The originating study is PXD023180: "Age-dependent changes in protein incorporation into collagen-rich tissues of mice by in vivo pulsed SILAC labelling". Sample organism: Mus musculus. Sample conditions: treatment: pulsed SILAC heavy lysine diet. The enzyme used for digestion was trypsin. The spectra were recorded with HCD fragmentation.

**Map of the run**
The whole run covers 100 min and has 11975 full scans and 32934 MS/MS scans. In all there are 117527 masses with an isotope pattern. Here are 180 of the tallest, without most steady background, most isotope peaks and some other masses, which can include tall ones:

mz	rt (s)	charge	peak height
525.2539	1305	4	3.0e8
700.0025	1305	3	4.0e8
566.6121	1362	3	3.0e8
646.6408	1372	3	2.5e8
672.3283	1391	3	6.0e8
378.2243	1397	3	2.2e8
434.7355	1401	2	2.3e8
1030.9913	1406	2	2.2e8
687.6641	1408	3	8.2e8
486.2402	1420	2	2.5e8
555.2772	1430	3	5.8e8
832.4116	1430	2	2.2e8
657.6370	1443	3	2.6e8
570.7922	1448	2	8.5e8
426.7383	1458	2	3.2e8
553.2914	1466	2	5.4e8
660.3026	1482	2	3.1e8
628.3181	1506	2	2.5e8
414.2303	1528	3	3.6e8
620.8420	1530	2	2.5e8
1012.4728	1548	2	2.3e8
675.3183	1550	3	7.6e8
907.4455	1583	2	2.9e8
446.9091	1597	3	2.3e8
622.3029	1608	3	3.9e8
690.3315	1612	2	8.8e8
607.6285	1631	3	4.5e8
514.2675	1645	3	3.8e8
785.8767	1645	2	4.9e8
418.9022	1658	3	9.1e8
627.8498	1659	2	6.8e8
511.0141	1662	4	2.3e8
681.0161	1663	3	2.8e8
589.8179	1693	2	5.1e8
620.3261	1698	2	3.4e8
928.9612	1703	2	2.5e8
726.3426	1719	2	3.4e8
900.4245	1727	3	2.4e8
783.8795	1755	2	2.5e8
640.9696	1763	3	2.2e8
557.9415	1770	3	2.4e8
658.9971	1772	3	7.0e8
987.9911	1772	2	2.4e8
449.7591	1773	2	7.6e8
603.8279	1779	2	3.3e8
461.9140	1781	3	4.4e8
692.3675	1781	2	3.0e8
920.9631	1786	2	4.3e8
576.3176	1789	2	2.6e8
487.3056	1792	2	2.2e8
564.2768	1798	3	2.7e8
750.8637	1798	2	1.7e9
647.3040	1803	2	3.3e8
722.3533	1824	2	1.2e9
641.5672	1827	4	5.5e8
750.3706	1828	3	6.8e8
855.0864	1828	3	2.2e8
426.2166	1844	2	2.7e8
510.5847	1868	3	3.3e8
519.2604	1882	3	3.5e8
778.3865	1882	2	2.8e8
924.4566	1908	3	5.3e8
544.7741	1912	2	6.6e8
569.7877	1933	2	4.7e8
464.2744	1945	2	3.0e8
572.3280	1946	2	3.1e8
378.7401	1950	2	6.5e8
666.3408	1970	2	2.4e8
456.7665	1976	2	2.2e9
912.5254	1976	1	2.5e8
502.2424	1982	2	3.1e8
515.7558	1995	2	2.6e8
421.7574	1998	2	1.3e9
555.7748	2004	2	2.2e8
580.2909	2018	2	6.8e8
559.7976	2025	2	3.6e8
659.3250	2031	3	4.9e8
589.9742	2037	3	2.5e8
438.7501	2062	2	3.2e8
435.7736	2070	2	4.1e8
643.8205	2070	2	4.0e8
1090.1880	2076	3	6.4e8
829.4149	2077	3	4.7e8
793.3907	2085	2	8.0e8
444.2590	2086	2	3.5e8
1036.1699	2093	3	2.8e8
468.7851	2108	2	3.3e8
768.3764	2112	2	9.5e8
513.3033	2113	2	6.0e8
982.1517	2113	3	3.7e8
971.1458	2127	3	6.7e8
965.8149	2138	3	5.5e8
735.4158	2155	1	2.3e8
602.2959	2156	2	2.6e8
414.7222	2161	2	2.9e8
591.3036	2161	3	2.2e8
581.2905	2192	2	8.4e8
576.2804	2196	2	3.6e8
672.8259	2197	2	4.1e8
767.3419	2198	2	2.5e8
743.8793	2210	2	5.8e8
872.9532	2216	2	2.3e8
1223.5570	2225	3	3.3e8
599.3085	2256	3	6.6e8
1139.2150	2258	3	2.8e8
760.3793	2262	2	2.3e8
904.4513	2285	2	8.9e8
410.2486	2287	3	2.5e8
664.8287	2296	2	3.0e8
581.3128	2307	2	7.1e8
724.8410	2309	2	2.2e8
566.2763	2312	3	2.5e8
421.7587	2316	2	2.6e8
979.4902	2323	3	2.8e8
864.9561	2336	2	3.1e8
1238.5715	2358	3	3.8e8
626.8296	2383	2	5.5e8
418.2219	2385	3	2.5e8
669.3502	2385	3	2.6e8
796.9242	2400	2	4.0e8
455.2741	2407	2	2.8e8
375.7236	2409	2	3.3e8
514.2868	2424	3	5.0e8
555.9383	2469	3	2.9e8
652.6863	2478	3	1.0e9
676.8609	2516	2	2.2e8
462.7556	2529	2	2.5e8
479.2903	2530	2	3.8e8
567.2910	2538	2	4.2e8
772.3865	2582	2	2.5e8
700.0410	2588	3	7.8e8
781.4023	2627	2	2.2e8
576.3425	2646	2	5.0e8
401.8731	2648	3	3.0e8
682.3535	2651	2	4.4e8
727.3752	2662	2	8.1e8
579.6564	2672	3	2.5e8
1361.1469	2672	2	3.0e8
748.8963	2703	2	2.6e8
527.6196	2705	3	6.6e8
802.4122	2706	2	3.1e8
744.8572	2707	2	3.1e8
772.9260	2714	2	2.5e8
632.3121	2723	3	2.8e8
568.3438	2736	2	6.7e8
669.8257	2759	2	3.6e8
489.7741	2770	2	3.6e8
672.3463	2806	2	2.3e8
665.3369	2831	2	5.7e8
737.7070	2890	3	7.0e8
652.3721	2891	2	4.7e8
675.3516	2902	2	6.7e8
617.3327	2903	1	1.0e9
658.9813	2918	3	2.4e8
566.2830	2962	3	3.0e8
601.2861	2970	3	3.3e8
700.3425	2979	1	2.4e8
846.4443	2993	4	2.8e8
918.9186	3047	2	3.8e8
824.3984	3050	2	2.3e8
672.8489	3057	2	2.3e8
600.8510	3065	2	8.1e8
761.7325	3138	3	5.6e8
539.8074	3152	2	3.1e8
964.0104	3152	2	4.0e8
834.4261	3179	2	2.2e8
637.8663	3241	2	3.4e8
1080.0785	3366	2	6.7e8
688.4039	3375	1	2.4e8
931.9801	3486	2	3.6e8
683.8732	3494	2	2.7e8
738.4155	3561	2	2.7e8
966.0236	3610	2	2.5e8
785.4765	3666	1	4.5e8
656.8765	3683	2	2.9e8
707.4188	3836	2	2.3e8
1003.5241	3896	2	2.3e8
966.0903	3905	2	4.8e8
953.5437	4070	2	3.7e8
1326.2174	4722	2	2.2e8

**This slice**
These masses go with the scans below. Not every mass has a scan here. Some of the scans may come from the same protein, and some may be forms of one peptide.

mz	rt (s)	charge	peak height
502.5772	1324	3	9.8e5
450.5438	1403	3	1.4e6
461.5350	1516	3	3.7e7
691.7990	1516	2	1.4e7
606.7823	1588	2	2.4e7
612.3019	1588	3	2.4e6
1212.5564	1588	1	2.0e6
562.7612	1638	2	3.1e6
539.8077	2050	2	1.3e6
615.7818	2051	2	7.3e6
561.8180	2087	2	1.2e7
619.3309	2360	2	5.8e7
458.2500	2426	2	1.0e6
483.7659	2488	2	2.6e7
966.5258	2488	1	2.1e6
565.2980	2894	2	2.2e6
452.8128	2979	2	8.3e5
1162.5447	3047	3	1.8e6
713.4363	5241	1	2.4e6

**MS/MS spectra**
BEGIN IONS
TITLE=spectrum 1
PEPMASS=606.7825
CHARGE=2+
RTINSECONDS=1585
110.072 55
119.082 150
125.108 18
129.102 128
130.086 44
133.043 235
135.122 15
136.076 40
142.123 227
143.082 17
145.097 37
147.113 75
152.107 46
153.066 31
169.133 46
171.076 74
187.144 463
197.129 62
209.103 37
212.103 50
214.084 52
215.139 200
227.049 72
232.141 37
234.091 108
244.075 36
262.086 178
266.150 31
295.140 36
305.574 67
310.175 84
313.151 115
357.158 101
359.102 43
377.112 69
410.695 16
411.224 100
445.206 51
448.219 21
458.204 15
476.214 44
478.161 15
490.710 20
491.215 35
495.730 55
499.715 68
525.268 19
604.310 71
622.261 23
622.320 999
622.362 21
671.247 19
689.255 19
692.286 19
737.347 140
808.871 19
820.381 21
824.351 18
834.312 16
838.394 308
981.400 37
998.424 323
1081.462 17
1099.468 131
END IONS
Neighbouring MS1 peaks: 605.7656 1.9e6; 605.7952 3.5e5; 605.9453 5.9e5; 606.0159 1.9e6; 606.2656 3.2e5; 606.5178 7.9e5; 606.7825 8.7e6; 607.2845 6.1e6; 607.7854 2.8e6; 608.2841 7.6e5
Explained peaks:
- 147.113: y1 +K
- 310.175: y2 +Y
- 411.224: y3 +T
- 525.268: y4 +N
- 622.320: y5 +P
- 737.347: y6 +D
- 838.394: y7 +T
- 998.424: y8 +C[Carbamidomethyl]
- 499.715: y8 2+
- 1099.468: y9 +T
- 215.139: b2 +IT
- 476.214: b4 +C[Carbamidomethyl]T
- 129.102: y1-H2O
- 130.086: y1-NH3
- 604.310: y5-H2O
- 820.381: y7-H2O
- 410.695: y7-H2O 2+
- 981.400: y8-NH3
- 490.710: y8-H2O 2+
- 1081.462: y9-H2O
- 197.129: b2-H2O
- 357.158: b3-H2O
- 458.204: b4-H2O
- 187.144: a2
- 448.219: a4
- 212.103: internal PN
- 234.091: internal TC[Carbamidomethyl]-CO
- 244.075: internal TC[Carbamidomethyl]-H2O
- 262.086: internal TC[Carbamidomethyl]
- 295.140: internal PNT-H2O
- 313.151: internal PNT
- 359.102: internal C[Carbamidomethyl]TD-H2O
- 377.112: internal C[Carbamidomethyl]TD
- 478.161: internal TC[Carbamidomethyl]TD
- 133.043: imm C(cam)
- 136.076: imm Y
Proposed sequence: ITC[Carbamidomethyl]TDPNTYK
ID confidence: 0.99

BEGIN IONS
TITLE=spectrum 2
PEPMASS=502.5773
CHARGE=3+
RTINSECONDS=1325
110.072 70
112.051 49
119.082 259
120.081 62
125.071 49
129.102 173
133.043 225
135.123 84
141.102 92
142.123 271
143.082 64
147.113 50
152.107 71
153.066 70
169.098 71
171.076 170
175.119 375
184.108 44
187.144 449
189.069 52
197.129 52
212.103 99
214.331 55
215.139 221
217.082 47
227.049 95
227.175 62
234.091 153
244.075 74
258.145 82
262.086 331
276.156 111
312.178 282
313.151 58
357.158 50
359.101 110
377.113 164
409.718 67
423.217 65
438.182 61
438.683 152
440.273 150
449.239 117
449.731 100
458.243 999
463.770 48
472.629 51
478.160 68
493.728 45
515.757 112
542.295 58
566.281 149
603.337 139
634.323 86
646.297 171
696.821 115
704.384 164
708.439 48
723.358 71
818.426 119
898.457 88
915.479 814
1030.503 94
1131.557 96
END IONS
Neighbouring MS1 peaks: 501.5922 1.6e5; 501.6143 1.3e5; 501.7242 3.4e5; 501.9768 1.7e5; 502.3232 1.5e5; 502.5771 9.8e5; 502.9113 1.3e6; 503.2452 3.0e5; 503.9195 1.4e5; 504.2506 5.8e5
Against scan 1, the neutral mass is about 293.16 Da heavier. Recurring here: that scan's b2. Moved by the same mass: that scan's y1 to 440.273 (y3 here), y2 to 603.337 (y4 here), y3 to 704.384 (y5 here), y4 to 818.426 (y6 here), y5 to 915.479 (y7 here).
Explained peaks:
- 175.119: y1 +R
- 312.178: y2 +H
- 440.273: y3 +K
- 603.337: y4 +Y
- 704.384: y5 +T
- 818.426: y6 +N
- 409.718: y6 2+
- 915.479: y7 +P
- 458.243: y7 2+
- 1030.503: y8 +D
- 515.757: y8 2+
- 1131.557: y9 +T
- 566.281: y9 2+
- 646.297: y10 2+ +C[Carbamidomethyl]
- 696.821: y11 2+ +T
- 215.139: b2 +IT
- 898.457: y7-NH3
- 449.239: y7-H2O 2+
- 449.731: y7-NH3 2+
- 197.129: b2-H2O
- 357.158: b3-H2O
- 187.144: a2
- 184.108: internal PN-CO
- 212.103: internal PN
- 217.082: internal TD
- 234.091: internal TC[Carbamidomethyl]-CO
- 244.075: internal TC[Carbamidomethyl]-H2O
- 262.086: internal TC[Carbamidomethyl]
- 313.151: internal PNT
- 359.101: internal C[Carbamidomethyl]TD-H2O
- 377.113: internal C[Carbamidomethyl]TD
- 478.160: internal TC[Carbamidomethyl]TD
- 110.072: imm H
- 133.043: imm C(cam)
Proposed sequence: ITC[Carbamidomethyl]TDPNTYKHR
ID confidence: 0.99

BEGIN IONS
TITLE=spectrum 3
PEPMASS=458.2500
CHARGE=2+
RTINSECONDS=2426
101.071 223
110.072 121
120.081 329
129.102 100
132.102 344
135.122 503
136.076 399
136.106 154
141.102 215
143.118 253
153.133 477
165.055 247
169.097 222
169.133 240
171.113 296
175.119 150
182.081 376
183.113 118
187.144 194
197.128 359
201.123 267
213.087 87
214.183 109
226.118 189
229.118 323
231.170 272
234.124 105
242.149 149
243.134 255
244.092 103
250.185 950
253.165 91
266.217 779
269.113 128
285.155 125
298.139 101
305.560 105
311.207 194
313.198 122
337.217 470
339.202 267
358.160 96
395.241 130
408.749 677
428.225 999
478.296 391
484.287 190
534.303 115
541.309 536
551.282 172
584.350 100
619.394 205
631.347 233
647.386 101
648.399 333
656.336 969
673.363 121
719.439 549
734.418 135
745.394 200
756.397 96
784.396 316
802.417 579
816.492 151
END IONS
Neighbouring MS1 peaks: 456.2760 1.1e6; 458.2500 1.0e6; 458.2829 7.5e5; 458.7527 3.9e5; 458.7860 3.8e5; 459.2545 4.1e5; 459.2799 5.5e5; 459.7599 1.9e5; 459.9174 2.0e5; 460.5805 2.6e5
Explained peaks:
- 153.133: y1 +K[Label:13C(6)]
- 250.185: y2 +P
- 337.217: y3 +S
- 484.287: y4 +F
- 745.394: y6 +NF
- 802.417: y7 +G
- 171.113: b2 +LG
- 285.155: b3 +N
- 135.122: y1-H2O
- 136.106: y1-NH3
- 143.118: a2
- 120.081: imm F
Proposed sequence: LGNFFSPK[Label:13C(6)]
ID confidence: 0.90

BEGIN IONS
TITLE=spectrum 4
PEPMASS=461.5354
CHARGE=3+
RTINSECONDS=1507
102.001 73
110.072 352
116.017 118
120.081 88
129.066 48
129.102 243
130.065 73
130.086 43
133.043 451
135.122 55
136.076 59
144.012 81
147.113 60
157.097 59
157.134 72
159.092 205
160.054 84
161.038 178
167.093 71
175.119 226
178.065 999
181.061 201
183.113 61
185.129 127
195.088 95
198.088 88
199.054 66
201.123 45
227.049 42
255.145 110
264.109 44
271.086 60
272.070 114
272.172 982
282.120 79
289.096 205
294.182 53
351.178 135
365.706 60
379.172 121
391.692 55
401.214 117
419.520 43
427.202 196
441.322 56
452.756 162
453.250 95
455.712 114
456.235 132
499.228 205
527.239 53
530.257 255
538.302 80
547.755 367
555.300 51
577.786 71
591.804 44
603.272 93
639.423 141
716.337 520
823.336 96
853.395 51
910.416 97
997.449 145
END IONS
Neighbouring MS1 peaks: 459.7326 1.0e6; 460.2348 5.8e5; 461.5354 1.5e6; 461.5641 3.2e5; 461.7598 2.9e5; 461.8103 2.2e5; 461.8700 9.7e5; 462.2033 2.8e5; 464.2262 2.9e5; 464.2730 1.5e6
Explained peaks:
- 175.119: y1 +R
- 272.172: y2 +P
- 401.214: y3 +E
- 530.257: y4 +E
- 716.337: y5 +W
- 853.395: y6 +H
- 427.202: y6 2+
- 910.416: y7 +G
- 455.712: y7 2+
- 997.449: y8 +S
- 499.228: y8 2+
- 547.755: y9 2+ +P
- 289.096: b2 +C[Carbamidomethyl]Q
- 255.145: y2-NH3
- 603.272: y10-NH3 2+
- 271.086: b2-H2O
- 272.070: b2-NH3
- 133.043: a1
- 167.093: internal GH-CO
- 195.088: internal GH
- 264.109: internal SGH-H2O
- 282.120: internal SGH
- 379.172: internal PSGH
- 110.072: imm H
- 159.092: imm W
Proposed sequence: C[Carbamidomethyl]QPSGHWEEPR
ID confidence: 0.99

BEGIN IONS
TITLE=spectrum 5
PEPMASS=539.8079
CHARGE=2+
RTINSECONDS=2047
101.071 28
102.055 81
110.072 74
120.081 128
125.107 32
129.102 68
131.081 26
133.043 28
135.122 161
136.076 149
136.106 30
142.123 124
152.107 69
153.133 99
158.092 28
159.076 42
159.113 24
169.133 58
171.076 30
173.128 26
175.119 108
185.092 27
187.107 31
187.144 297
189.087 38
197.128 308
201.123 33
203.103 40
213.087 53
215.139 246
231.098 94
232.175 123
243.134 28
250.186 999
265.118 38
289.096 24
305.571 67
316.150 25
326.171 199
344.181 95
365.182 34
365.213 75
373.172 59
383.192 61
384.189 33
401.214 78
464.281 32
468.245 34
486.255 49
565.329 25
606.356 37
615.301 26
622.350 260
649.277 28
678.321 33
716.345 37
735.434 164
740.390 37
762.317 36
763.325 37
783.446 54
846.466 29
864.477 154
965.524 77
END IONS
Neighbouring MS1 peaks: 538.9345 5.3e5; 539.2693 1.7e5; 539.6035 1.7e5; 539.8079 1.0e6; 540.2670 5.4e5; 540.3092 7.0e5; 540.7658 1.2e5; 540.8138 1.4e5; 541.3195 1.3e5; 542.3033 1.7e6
Explained peaks:
- 153.133: y1 +K[Label:13C(6)]
- 250.186: y2 +P
- 365.213: y3 +D
- 464.281: y4 +V
- 565.329: y5 +T
- 622.350: y6 +G
- 735.434: y7 +L
- 864.477: y8 +E
- 965.524: y9 +T
- 215.139: b2 +LT
- 344.181: b3 +E
- 135.122: y1-H2O
- 136.106: y1-NH3
- 232.175: y2-H2O
- 846.466: y8-H2O
- 197.128: b2-H2O
- 326.171: b3-H2O
- 187.144: a2
- 131.081: internal GT-CO
- 159.076: internal GT
- 173.128: internal TV-CO
- 185.092: internal DP-CO
- 201.123: internal TV
- 203.103: internal TE-CO
- 213.087: internal DP
- 231.098: internal TE
- 243.134: internal EL
- 316.150: internal TVD
- 373.172: internal GTVD
- 102.055: imm E
Proposed sequence: LTELGTVDPK[Label:13C(6)]
ID confidence: 0.99

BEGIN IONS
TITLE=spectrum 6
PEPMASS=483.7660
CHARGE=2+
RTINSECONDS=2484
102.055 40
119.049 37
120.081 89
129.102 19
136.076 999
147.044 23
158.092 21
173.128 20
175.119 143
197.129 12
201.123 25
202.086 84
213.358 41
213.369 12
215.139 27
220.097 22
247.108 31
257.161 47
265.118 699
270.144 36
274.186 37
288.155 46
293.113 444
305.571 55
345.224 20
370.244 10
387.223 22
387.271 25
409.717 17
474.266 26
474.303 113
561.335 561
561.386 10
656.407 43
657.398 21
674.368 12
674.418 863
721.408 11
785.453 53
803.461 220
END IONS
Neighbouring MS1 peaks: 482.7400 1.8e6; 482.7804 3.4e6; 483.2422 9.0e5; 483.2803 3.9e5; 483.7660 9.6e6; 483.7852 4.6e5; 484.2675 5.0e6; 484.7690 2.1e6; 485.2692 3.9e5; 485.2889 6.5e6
Explained peaks:
- 175.119: y1 +R
- 274.186: y2 +V
- 387.271: y3 +L
- 474.303: y4 +S
- 561.335: y5 +S
- 674.418: y6 +I
- 803.461: y7 +E
- 293.113: b2 +YE
- 158.092: y1-NH3
- 257.161: y2-NH3
- 370.244: y3-NH3
- 656.407: y6-H2O
- 657.398: y6-NH3
- 785.453: y7-H2O
- 265.118: a2
- 173.128: internal IS-CO
- 201.123: internal IS
- 270.144: internal ISS-H2O
- 288.155: internal ISS
- 387.223: internal SSLV
- 102.055: imm E
- 136.076: imm Y
Proposed sequence: YEISSLVR
ID confidence: 0.99

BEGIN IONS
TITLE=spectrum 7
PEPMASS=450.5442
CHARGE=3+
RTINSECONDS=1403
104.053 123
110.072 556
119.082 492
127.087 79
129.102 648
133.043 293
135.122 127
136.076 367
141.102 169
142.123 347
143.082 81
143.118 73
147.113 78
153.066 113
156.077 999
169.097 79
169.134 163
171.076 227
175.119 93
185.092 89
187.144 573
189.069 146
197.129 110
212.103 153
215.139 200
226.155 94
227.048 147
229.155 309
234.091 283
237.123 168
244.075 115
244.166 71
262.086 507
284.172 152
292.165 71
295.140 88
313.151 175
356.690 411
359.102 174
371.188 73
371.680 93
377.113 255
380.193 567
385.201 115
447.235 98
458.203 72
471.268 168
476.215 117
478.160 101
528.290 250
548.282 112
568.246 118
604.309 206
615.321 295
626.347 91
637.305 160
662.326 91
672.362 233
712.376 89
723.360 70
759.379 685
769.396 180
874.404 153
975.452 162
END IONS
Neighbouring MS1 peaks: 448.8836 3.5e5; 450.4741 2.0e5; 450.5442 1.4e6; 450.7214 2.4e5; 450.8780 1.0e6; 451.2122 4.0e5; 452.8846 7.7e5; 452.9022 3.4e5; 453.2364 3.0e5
Relative to scan 1, this peptide measures about 137.06 Da heavier. Recurring here: that scan's b2 and b4. Moved by the same mass: scan 1's y1 to 284.172 (y2 here), y2 to 447.235 (y3 here), y3 to 548.282 (y4 here), y4 to 662.326 (y5 here), y5 to 759.379 (y6 here).
Explained peaks:
- 156.077: y1 +H
- 284.172: y2 +K
- 447.235: y3 +Y
- 548.282: y4 +T
- 662.326: y5 +N
- 759.379: y6 +P
- 380.193: y6 2+
- 874.404: y7 +D
- 975.452: y8 +T
- 568.246: y9 2+ +C[Carbamidomethyl]
- 215.139: b2 +IT
- 476.215: b4 +C[Carbamidomethyl]T
- 371.188: y6-H2O 2+
- 371.680: y6-NH3 2+
- 197.129: b2-H2O
- 458.203: b4-H2O
- 187.144: a2
- 295.140: internal PNT-H2O
- 313.151: internal PNT
- 359.102: internal C[Carbamidomethyl]TD-H2O
- 377.113: internal C[Carbamidomethyl]TD
- 478.160: internal TC[Carbamidomethyl]TD
- 604.309: internal PNTYK
- 110.072: imm H
- 133.043: imm C(cam)
- 136.076: imm Y
Proposed sequence: ITC[Carbamidomethyl]TDPNTYKH
ID confidence: 0.99

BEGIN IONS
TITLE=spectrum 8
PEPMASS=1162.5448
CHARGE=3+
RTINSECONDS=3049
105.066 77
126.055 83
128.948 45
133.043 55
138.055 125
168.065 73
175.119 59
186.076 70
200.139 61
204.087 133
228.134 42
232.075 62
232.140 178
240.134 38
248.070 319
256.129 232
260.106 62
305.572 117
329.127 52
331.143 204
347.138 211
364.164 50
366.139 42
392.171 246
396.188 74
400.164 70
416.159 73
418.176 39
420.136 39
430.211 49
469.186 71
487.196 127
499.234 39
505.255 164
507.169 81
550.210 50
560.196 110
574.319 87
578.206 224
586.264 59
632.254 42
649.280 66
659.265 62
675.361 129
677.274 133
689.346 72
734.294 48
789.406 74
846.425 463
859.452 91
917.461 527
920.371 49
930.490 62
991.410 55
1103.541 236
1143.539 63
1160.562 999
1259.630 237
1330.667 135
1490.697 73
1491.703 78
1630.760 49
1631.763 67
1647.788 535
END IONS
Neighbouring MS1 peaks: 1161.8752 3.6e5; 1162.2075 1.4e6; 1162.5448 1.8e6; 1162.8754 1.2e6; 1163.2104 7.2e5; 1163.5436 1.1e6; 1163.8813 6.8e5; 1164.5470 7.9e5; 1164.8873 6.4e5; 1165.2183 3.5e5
Explained peaks:
- 175.119: y1 +R
Proposed sequence: WMEWQPEEQAWHSYINFELRYKEVER selected as M+2
ID confidence: 0.20
Competing matches: ALESGDMTTVWKQLSSSVTGLTN[Deamidated]IEEENC[Carbamidomethyl]QR selected as M+1 - 0.15; ALESGDMTTVWKQLSSSVTGLTNIEEEN[Deamidated]C[Carbamidomethyl]QR selected as M+1 - 0.10; ALESGDMTTVWKQ[Deamidated]LSSSVTGLTNIEEENC[Carbamidomethyl]QR selected as M+1 - 0.05; another sequence or form - 0.50

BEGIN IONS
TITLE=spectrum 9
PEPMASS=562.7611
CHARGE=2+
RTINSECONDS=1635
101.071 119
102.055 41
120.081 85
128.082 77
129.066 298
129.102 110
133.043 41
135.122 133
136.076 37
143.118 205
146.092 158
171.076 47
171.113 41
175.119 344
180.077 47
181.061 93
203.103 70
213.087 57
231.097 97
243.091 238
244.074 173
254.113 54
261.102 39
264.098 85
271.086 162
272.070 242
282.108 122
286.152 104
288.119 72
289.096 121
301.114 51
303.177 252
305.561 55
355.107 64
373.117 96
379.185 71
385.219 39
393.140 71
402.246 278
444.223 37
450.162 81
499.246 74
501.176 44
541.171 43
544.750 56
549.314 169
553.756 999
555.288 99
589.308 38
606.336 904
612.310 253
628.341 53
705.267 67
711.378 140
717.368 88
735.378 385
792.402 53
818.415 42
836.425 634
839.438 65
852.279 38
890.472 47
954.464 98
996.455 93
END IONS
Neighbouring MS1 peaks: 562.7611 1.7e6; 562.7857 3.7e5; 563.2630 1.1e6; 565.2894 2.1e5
Explained peaks:
- 175.119: y1 +R
- 303.177: y2 +Q
- 402.246: y3 +V
- 549.314: y4 +F
- 606.336: y5 +G
- 735.378: y6 +E
- 836.425: y7 +T
- 996.455: y8 +C[Carbamidomethyl]
- 289.096: b2 +QC[Carbamidomethyl]
- 286.152: y2-NH3
- 385.219: y3-NH3
- 589.308: y5-NH3
- 717.368: y6-H2O
- 818.415: y7-H2O
- 271.086: b2-H2O
- 272.070: b2-NH3
- 373.117: b3-NH3
- 501.176: b4-H2O
- 705.267: b6-H2O
- 101.071: a1
- 261.102: a2
- 553.756: precursor-H2O 2+
- 203.103: internal TE-CO
- 213.087: internal TE-H2O
- 231.097: internal TE
- 288.119: internal TEG
- 102.055: imm E
- 120.081: imm F
- 133.043: imm C(cam)
Proposed sequence: QC[Carbamidomethyl]TEGFVQR
ID confidence: 0.99

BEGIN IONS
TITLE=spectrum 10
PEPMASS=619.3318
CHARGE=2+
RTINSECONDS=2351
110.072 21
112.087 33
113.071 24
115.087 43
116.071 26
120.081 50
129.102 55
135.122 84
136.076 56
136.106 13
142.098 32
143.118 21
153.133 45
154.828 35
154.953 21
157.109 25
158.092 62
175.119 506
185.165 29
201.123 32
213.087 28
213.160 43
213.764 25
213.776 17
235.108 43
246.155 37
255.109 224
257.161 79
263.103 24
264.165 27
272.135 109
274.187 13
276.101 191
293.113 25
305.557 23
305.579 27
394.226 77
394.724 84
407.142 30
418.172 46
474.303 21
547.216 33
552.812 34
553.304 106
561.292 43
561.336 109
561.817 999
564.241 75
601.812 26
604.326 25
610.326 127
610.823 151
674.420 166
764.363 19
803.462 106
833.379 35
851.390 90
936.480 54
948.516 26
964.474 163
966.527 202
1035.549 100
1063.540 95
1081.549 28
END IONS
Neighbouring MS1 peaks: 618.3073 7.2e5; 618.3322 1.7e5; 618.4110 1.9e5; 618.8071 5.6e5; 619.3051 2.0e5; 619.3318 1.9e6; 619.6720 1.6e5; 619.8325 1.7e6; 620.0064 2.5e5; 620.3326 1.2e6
Against scan 6, the neutral mass is about 271.13 Da heavier. Shared peaks include scan 6's y1, y2, y4, y5, y6 and y7. Moved by the same mass: that scan's b2 to 564.241 (b4 here).
Explained peaks:
- 175.119: y1 +R
- 274.187: y2 +V
- 474.303: y4 +SL
- 561.336: y5 +S
- 674.420: y6 +I
- 803.462: y7 +E
- 966.527: y8 +Y
- 561.817: y9 2+ +R
- 272.135: b2 +DR
- 564.241: b4 +YE
- 764.363: b6 +IS
- 851.390: b7 +S
- 964.474: b8 +L
- 1063.540: b9 +V
- 157.109: y1-H2O
- 158.092: y1-NH3
- 257.161: y2-NH3
- 948.516: y8-H2O
- 552.812: y9-H2O 2+
- 553.304: y9-NH3 2+
- 255.109: b2-NH3
- 418.172: b3-NH3
- 547.216: b4-NH3
- 833.379: b7-H2O
- 936.480: a8
- 1035.549: a9
- 610.326: precursor-H2O 2+
- 610.823: precursor-NH3 2+
- 185.165: internal LV-CO
- 201.123: internal IS
- 213.160: internal LV
- 293.113: internal YE
- 112.087: imm R-NH3
- 136.076: imm Y
Proposed sequence: DRYEISSLVR
ID confidence: 0.99

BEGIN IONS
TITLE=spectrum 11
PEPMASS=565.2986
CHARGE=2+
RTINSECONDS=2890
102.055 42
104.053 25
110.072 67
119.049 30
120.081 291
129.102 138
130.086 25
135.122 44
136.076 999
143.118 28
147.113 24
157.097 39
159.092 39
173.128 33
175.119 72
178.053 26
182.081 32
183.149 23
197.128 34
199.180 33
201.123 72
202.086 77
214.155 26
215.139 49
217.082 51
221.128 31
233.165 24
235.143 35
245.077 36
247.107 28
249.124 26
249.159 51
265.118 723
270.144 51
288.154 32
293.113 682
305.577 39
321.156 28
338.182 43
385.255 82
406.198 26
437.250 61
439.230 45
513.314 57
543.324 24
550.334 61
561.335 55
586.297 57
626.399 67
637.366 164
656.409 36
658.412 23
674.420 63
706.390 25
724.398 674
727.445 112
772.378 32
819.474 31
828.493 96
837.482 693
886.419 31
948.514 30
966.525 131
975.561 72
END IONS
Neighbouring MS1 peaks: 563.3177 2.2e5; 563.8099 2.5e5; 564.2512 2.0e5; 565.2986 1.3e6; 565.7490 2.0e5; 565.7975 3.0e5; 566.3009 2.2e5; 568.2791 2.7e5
Relative to scan 6, the neutral mass is about 163.07 Da heavier. Recurring here: scan 6's b2. Shifted by that mass: that scan's y1 to 338.182 (y2 here), y2 to 437.250 (y3 here), y3 to 550.334 (y4 here), y4 to 637.366 (y5 here), y5 to 724.398 (y6 here).
Explained peaks:
- 182.081: y1 +Y
- 338.182: y2 +R
- 437.250: y3 +V
- 550.334: y4 +L
- 637.366: y5 +S
- 724.398: y6 +S
- 837.482: y7 +I
- 966.525: y8 +E
- 293.113: b2 +YE
- 406.198: b3 +I
- 948.514: b8
- 321.156: y2-NH3
- 706.390: y6-H2O
- 819.474: y7-H2O
- 265.118: a2
- 173.128: internal IS-CO
- 201.123: internal IS
- 270.144: internal ISS-H2O
- 288.154: internal ISS
- 102.055: imm E
- 136.076: imm Y
Proposed sequence: YEISSLVRY
ID confidence: 0.99

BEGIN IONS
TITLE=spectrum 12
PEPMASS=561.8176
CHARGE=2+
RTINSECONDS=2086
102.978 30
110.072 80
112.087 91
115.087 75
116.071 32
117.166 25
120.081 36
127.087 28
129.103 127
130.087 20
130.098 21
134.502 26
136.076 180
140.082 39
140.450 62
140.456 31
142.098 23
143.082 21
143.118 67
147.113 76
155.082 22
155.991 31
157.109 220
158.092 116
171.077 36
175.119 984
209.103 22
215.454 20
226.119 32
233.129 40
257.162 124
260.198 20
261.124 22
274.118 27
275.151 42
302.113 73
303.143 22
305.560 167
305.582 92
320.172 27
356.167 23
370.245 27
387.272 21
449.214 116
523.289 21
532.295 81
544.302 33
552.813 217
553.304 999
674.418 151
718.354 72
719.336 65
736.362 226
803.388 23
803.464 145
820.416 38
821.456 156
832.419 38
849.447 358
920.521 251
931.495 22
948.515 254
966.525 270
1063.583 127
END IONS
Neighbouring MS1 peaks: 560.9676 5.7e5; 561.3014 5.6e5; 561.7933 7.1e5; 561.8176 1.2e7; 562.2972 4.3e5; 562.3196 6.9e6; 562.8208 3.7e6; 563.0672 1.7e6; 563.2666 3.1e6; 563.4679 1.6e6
Compared with scan 10, the neutral mass is about 115.03 Da lighter. Recurring here: scan 10's y1, y6, y7 and y8. Moved by the same mass: scan 10's b4 to 449.214 (b3 here), b7 to 736.362 (b6 here), b8 to 849.447 (b7 here), b9 to 948.515 (b8 here).
Explained peaks:
- 175.119: y1 +R
- 387.272: y3 +LV
- 674.418: y6 +ISS
- 803.464: y7 +E
- 966.525: y8 +Y
- 320.172: b2 +RY
- 449.214: b3 +E
- 736.362: b6 +ISS
- 849.447: b7 +L
- 948.515: b8 +V
- 157.109: y1-H2O
- 158.092: y1-NH3
- 257.162: y2-NH3
- 370.245: y3-NH3
- 303.143: b2-NH3
- 718.354: b6-H2O
- 719.336: b6-NH3
- 832.419: b7-NH3
- 931.495: b8-NH3
- 821.456: a7
- 920.521: a8
- 552.813: precursor-H2O 2+
- 553.304: precursor-NH3 2+
- 112.087: imm R-NH3
- 136.076: imm Y
Proposed sequence: RYEISSLVR
ID confidence: 0.99

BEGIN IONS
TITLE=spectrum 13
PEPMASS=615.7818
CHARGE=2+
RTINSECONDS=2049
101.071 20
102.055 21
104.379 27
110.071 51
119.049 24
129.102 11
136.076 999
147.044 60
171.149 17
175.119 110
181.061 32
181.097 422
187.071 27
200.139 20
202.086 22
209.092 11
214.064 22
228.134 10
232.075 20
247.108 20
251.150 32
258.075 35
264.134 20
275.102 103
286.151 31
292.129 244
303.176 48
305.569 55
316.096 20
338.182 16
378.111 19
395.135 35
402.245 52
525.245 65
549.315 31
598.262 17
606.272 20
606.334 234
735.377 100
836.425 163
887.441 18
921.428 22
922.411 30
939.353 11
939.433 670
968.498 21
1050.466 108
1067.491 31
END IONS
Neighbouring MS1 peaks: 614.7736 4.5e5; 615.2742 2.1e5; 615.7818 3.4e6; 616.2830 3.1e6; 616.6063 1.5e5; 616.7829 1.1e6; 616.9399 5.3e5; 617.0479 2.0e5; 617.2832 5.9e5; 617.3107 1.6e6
Relative to scan 9, this peptide measures about 106.04 Da heavier. The peaks in common include scan 9's y1, y2, y3, y4, y5, y6 and y7. Moved by the same mass: scan 9's b2 to 395.135 (b3 here).
Explained peaks:
- 175.119: y1 +R
- 303.176: y2 +Q
- 402.245: y3 +V
- 549.315: y4 +F
- 606.334: y5 +G
- 735.377: y6 +E
- 836.425: y7 +T
- 939.433: y8 +C
- 1067.491: y9 +Q
- 292.129: b2 +YQ
- 395.135: b3 +C
- 286.151: y2-NH3
- 921.428: y8-H2O
- 922.411: y8-NH3
- 1050.466: y9-NH3
- 525.245: y9-H2O 2+
- 275.102: b2-NH3
- 378.111: b3-NH3
- 264.134: a2
- 187.071: internal EG
- 200.139: internal VQ-CO
- 228.134: internal VQ
- 232.075: internal QC
- 101.071: imm Q
- 102.055: imm E
- 136.076: imm Y
Proposed sequence: YQCTEGFVQR
ID confidence: 0.99

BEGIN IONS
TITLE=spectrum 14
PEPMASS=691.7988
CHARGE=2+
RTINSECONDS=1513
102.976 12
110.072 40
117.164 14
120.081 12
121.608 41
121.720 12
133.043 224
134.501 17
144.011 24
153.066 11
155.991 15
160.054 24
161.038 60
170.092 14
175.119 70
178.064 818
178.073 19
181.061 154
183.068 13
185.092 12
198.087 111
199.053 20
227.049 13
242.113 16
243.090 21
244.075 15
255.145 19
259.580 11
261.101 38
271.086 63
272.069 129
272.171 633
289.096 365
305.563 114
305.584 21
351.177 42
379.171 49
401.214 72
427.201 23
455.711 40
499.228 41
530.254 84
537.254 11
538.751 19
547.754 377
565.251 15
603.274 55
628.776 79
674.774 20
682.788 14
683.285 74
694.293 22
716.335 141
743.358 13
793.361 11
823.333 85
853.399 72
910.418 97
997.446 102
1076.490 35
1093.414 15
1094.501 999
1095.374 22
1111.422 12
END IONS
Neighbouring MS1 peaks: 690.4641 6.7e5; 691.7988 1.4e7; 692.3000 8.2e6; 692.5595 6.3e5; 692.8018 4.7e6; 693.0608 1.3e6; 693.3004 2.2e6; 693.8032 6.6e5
Same neutral mass as scan 4, in a different charge state and at about the same time. The peaks in common include that scan's y5, y6, y6 2+, y7, y7 2+, y8, y8 2+ and y9 2+.
Explained peaks:
- 175.119: y1 +R
- 272.171: y2 +P
- 401.214: y3 +E
- 530.254: y4 +E
- 716.335: y5 +W
- 853.399: y6 +H
- 427.201: y6 2+
- 910.418: y7 +G
- 455.711: y7 2+
- 997.446: y8 +S
- 499.228: y8 2+
- 1094.501: y9 +P
- 547.754: y9 2+
- 289.096: b2 +C[Carbamidomethyl]Q
- 1111.422: b9
- 255.145: y2-NH3
- 1076.490: y9-H2O
- 538.751: y9-H2O 2+
- 603.274: y10-NH3 2+
- 271.086: b2-H2O
- 272.069: b2-NH3
- 1093.414: b9-H2O
- 133.043: a1
- 261.101: a2
- 682.788: precursor-H2O 2+
- 683.285: precursor-NH3 2+
- 185.092: internal PS
- 242.113: internal PSG
- 379.171: internal PSGH
- 565.251: internal PSGHW
- 694.293: internal PSGHWE
- 110.072: imm H
Proposed sequence: C[Carbamidomethyl]QPSGHWEEPR
ID confidence: 0.99

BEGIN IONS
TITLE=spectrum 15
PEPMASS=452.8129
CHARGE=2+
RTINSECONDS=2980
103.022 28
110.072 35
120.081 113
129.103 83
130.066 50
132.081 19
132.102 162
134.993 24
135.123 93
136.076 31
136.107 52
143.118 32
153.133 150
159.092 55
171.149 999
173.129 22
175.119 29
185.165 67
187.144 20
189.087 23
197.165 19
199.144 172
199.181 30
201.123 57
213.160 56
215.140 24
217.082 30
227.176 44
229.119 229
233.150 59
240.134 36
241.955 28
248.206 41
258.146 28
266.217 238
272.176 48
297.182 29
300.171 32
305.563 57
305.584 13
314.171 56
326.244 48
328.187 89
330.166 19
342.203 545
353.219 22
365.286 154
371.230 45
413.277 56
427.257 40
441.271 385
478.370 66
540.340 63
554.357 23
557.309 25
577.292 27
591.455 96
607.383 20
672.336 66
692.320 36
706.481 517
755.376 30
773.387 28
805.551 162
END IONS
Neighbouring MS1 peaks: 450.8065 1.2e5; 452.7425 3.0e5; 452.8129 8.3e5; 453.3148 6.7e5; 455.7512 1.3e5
Explained peaks:
- 153.133: y1 +K[Label:13C(6)]
- 266.217: y2 +I
- 365.286: y3 +V
- 478.370: y4 +L
- 591.455: y5 +L
- 706.481: y6 +D
- 805.551: y7 +V
- 199.144: b2 +VV
- 314.171: b3 +D
- 427.257: b4 +L
- 540.340: b5 +L
- 135.123: y1-H2O
- 136.107: y1-NH3
- 248.206: y2-H2O
- 171.149: a2
- 185.165: internal LV-CO
- 199.181: internal LL-CO
- 201.123: internal DL-CO
- 213.160: internal LV
- 227.176: internal LL
- 229.119: internal DL
- 326.244: internal LLV
- 328.187: internal VDL
- 342.203: internal DLL
- 441.271: internal VDLL
Proposed sequence: VVDLLVIK[Label:13C(6)]
ID confidence: 0.99

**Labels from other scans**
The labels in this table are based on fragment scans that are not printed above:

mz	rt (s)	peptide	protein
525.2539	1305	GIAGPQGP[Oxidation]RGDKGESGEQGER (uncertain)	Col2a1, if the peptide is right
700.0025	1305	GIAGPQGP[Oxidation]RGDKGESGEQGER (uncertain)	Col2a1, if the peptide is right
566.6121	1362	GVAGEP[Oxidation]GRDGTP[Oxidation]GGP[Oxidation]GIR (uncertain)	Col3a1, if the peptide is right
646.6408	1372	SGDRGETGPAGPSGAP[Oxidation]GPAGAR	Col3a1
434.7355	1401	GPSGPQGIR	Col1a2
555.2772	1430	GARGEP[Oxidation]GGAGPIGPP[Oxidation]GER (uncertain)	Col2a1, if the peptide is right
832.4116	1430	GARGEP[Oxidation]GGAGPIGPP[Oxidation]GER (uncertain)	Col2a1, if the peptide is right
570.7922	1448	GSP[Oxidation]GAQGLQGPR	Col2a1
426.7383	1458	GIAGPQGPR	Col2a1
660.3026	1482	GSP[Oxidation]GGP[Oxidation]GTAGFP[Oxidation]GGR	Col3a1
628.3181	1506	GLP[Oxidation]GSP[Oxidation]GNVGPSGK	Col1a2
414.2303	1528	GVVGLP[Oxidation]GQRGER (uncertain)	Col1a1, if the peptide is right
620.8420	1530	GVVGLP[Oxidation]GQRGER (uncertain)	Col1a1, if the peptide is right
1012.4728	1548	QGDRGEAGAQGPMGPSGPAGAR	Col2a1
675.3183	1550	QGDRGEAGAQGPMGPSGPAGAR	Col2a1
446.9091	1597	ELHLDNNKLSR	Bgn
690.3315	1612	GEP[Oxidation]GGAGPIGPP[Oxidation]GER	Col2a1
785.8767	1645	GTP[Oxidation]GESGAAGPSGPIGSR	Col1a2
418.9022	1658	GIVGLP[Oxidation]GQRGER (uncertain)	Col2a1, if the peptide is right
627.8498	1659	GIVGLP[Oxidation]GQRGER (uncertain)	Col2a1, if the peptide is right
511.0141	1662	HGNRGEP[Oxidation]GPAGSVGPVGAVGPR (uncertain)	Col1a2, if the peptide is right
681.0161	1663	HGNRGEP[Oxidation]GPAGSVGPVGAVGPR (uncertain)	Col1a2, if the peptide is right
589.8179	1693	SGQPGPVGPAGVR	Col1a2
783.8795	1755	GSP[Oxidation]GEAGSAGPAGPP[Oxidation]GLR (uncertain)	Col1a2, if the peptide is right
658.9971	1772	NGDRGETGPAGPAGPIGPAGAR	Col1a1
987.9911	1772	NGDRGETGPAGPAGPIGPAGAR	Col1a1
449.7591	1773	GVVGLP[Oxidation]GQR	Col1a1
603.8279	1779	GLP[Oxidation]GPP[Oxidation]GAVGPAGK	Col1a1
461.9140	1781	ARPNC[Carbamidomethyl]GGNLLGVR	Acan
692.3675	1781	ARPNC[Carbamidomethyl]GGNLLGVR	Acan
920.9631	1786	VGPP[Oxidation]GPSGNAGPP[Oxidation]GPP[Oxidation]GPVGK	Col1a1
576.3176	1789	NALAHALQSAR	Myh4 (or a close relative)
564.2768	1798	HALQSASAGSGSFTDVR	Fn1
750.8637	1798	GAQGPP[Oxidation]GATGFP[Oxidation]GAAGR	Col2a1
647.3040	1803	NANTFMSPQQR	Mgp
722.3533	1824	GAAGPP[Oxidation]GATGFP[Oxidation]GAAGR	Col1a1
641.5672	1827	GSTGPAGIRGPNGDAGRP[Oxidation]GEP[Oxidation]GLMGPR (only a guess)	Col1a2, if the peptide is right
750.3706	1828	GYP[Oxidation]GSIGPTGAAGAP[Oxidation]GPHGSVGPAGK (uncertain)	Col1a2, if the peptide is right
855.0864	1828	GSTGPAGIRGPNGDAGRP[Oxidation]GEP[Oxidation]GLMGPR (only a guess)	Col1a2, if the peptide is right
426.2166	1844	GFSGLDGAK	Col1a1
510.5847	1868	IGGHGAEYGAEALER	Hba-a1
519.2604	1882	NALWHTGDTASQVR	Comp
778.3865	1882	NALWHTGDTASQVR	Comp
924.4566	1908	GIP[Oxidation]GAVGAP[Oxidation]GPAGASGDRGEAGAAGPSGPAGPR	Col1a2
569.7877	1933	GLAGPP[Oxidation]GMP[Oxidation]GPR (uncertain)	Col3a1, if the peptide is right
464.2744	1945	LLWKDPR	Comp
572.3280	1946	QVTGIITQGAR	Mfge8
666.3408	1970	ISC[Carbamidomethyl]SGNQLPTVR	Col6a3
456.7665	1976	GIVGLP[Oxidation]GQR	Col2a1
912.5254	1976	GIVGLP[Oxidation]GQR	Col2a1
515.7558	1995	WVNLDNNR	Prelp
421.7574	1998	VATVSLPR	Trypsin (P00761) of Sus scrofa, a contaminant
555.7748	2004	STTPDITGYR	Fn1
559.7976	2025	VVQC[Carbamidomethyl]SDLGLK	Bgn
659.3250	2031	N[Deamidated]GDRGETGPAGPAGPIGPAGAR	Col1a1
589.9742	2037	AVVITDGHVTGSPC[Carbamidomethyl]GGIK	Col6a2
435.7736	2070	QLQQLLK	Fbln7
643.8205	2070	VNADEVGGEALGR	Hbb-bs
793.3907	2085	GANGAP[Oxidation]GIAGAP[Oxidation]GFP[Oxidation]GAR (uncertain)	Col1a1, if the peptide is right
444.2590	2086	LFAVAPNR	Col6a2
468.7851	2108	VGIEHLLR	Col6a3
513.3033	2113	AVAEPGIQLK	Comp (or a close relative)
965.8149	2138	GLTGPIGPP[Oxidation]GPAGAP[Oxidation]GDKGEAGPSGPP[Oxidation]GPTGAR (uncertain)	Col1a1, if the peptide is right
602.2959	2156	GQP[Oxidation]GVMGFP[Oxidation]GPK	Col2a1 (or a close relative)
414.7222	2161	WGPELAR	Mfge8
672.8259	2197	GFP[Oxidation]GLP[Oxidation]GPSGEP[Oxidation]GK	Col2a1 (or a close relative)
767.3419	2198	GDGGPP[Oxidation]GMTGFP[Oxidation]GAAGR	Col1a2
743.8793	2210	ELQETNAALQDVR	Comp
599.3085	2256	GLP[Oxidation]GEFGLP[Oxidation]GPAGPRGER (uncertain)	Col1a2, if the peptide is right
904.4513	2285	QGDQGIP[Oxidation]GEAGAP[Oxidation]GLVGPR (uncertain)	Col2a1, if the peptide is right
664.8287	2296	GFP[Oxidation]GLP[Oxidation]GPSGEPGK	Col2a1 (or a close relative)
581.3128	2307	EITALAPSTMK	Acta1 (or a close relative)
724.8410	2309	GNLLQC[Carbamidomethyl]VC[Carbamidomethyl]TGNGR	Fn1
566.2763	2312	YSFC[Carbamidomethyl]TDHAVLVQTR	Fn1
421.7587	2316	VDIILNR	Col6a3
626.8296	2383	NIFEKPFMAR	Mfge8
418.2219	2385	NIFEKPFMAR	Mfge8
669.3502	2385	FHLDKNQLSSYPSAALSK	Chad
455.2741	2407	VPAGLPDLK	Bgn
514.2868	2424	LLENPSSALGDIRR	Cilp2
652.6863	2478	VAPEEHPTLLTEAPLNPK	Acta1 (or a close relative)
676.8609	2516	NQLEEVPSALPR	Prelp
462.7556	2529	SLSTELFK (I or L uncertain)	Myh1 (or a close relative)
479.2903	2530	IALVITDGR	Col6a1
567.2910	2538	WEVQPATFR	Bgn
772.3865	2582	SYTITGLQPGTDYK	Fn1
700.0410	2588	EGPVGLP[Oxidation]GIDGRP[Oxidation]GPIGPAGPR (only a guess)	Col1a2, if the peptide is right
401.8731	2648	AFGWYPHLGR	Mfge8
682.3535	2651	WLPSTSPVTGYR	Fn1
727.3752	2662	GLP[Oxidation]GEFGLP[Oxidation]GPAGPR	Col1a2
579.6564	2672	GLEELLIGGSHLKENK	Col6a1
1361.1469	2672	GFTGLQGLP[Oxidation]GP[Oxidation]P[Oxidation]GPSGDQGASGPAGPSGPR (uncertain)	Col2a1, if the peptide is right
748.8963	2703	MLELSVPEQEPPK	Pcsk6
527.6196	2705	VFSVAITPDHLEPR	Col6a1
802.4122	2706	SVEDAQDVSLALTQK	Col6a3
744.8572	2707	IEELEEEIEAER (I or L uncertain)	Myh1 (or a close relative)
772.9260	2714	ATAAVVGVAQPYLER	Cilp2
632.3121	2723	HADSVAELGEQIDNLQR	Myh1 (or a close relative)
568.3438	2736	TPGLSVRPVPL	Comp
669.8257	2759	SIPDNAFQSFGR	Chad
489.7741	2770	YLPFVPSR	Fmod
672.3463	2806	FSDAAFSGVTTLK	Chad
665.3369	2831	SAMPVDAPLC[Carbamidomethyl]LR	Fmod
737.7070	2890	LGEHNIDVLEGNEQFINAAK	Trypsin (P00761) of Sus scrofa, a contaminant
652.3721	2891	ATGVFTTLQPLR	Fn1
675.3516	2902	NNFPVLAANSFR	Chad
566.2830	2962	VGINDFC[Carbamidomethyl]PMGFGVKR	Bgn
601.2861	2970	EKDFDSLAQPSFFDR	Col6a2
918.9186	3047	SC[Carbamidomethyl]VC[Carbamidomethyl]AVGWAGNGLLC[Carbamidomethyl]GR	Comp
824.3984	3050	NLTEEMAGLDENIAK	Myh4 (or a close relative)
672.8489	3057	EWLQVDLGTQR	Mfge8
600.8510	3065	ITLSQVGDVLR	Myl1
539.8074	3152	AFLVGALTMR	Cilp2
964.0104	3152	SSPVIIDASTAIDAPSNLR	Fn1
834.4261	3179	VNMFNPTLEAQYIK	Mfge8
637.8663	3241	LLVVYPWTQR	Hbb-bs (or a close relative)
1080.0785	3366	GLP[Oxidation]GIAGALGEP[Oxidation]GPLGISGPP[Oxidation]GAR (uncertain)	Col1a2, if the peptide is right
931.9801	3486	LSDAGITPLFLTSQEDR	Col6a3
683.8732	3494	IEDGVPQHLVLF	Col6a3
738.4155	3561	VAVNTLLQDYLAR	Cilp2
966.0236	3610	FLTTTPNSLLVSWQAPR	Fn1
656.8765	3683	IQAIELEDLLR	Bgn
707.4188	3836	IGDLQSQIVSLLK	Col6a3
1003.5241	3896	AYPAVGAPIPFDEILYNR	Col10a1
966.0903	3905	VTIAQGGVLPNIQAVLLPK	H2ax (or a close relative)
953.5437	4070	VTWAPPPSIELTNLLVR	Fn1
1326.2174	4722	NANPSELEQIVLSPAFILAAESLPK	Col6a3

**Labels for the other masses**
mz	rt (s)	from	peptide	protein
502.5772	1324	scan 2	ITC[Carbamidomethyl]TDPNTYKHR	Acan
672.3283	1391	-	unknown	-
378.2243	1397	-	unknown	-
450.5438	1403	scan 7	ITC[Carbamidomethyl]TDPNTYKH	Acan
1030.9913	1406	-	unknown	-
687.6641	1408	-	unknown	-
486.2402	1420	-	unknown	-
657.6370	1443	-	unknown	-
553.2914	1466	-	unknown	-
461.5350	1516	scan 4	C[Carbamidomethyl]QPSGHWEEPR	Acan
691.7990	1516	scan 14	C[Carbamidomethyl]QPSGHWEEPR	Acan
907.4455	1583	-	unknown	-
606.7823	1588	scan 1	ITC[Carbamidomethyl]TDPNTYK	Acan
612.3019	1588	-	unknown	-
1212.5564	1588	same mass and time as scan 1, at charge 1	ITC[Carbamidomethyl]TDPNTYK	Acan
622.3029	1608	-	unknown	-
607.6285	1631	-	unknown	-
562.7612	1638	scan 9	QC[Carbamidomethyl]TEGFVQR	Acan
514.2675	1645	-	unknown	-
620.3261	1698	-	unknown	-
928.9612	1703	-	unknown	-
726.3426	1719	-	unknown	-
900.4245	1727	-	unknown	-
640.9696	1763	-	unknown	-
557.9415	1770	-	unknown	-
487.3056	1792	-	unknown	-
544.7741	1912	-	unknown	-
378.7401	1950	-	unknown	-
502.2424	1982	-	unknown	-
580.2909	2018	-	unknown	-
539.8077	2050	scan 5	LTELGTVDPK[Label:13C(6)]	Iqgap1
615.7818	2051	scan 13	YQCTEGFVQR	Acan
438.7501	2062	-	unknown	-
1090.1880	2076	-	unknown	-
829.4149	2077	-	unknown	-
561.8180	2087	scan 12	RYEISSLVR	Acan
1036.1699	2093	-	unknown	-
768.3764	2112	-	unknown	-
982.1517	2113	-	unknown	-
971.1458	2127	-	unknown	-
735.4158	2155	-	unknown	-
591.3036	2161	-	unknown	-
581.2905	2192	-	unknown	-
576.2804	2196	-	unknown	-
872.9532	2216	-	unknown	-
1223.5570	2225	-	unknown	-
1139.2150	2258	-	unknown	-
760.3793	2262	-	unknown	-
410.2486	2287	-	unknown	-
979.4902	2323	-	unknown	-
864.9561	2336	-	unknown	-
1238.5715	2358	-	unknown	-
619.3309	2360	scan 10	DRYEISSLVR	Acan
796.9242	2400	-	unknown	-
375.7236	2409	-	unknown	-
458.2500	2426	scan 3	LGNFFSPK[Label:13C(6)]	Iqgap1
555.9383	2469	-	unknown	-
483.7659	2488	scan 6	YEISSLVR	Acan
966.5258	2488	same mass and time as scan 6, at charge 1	YEISSLVR	Acan
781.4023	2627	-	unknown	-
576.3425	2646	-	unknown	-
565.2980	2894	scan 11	YEISSLVRY	Acan
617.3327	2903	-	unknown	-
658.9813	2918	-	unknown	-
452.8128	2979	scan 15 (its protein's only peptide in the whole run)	VVDLLVIK[Label:13C(6)]	Ndufa6 (rests on one peptide)
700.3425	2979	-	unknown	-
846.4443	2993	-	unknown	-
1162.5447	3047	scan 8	WMEWQPEEQAWHSYINFELRYKEVER selected as M+2 (only a guess)	-
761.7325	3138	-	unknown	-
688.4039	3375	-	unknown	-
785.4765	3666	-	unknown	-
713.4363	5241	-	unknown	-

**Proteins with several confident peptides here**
- Scans 1, 2, 4, 6, 7, 9, 10, 11, 12, 13 and 14: 10 peptides of Aggrecan core protein (Acan, Q61282). These scans cover residues 2066-2085 and 2092-2114 of its 2132 residues.
- Scans 3 and 5: 2 peptides of Ras GTPase-activating-like protein IQGAP1 (Iqgap1, Q9JKF1). These scans cover residues 81-88 and 1466-1475 of its 1657 residues.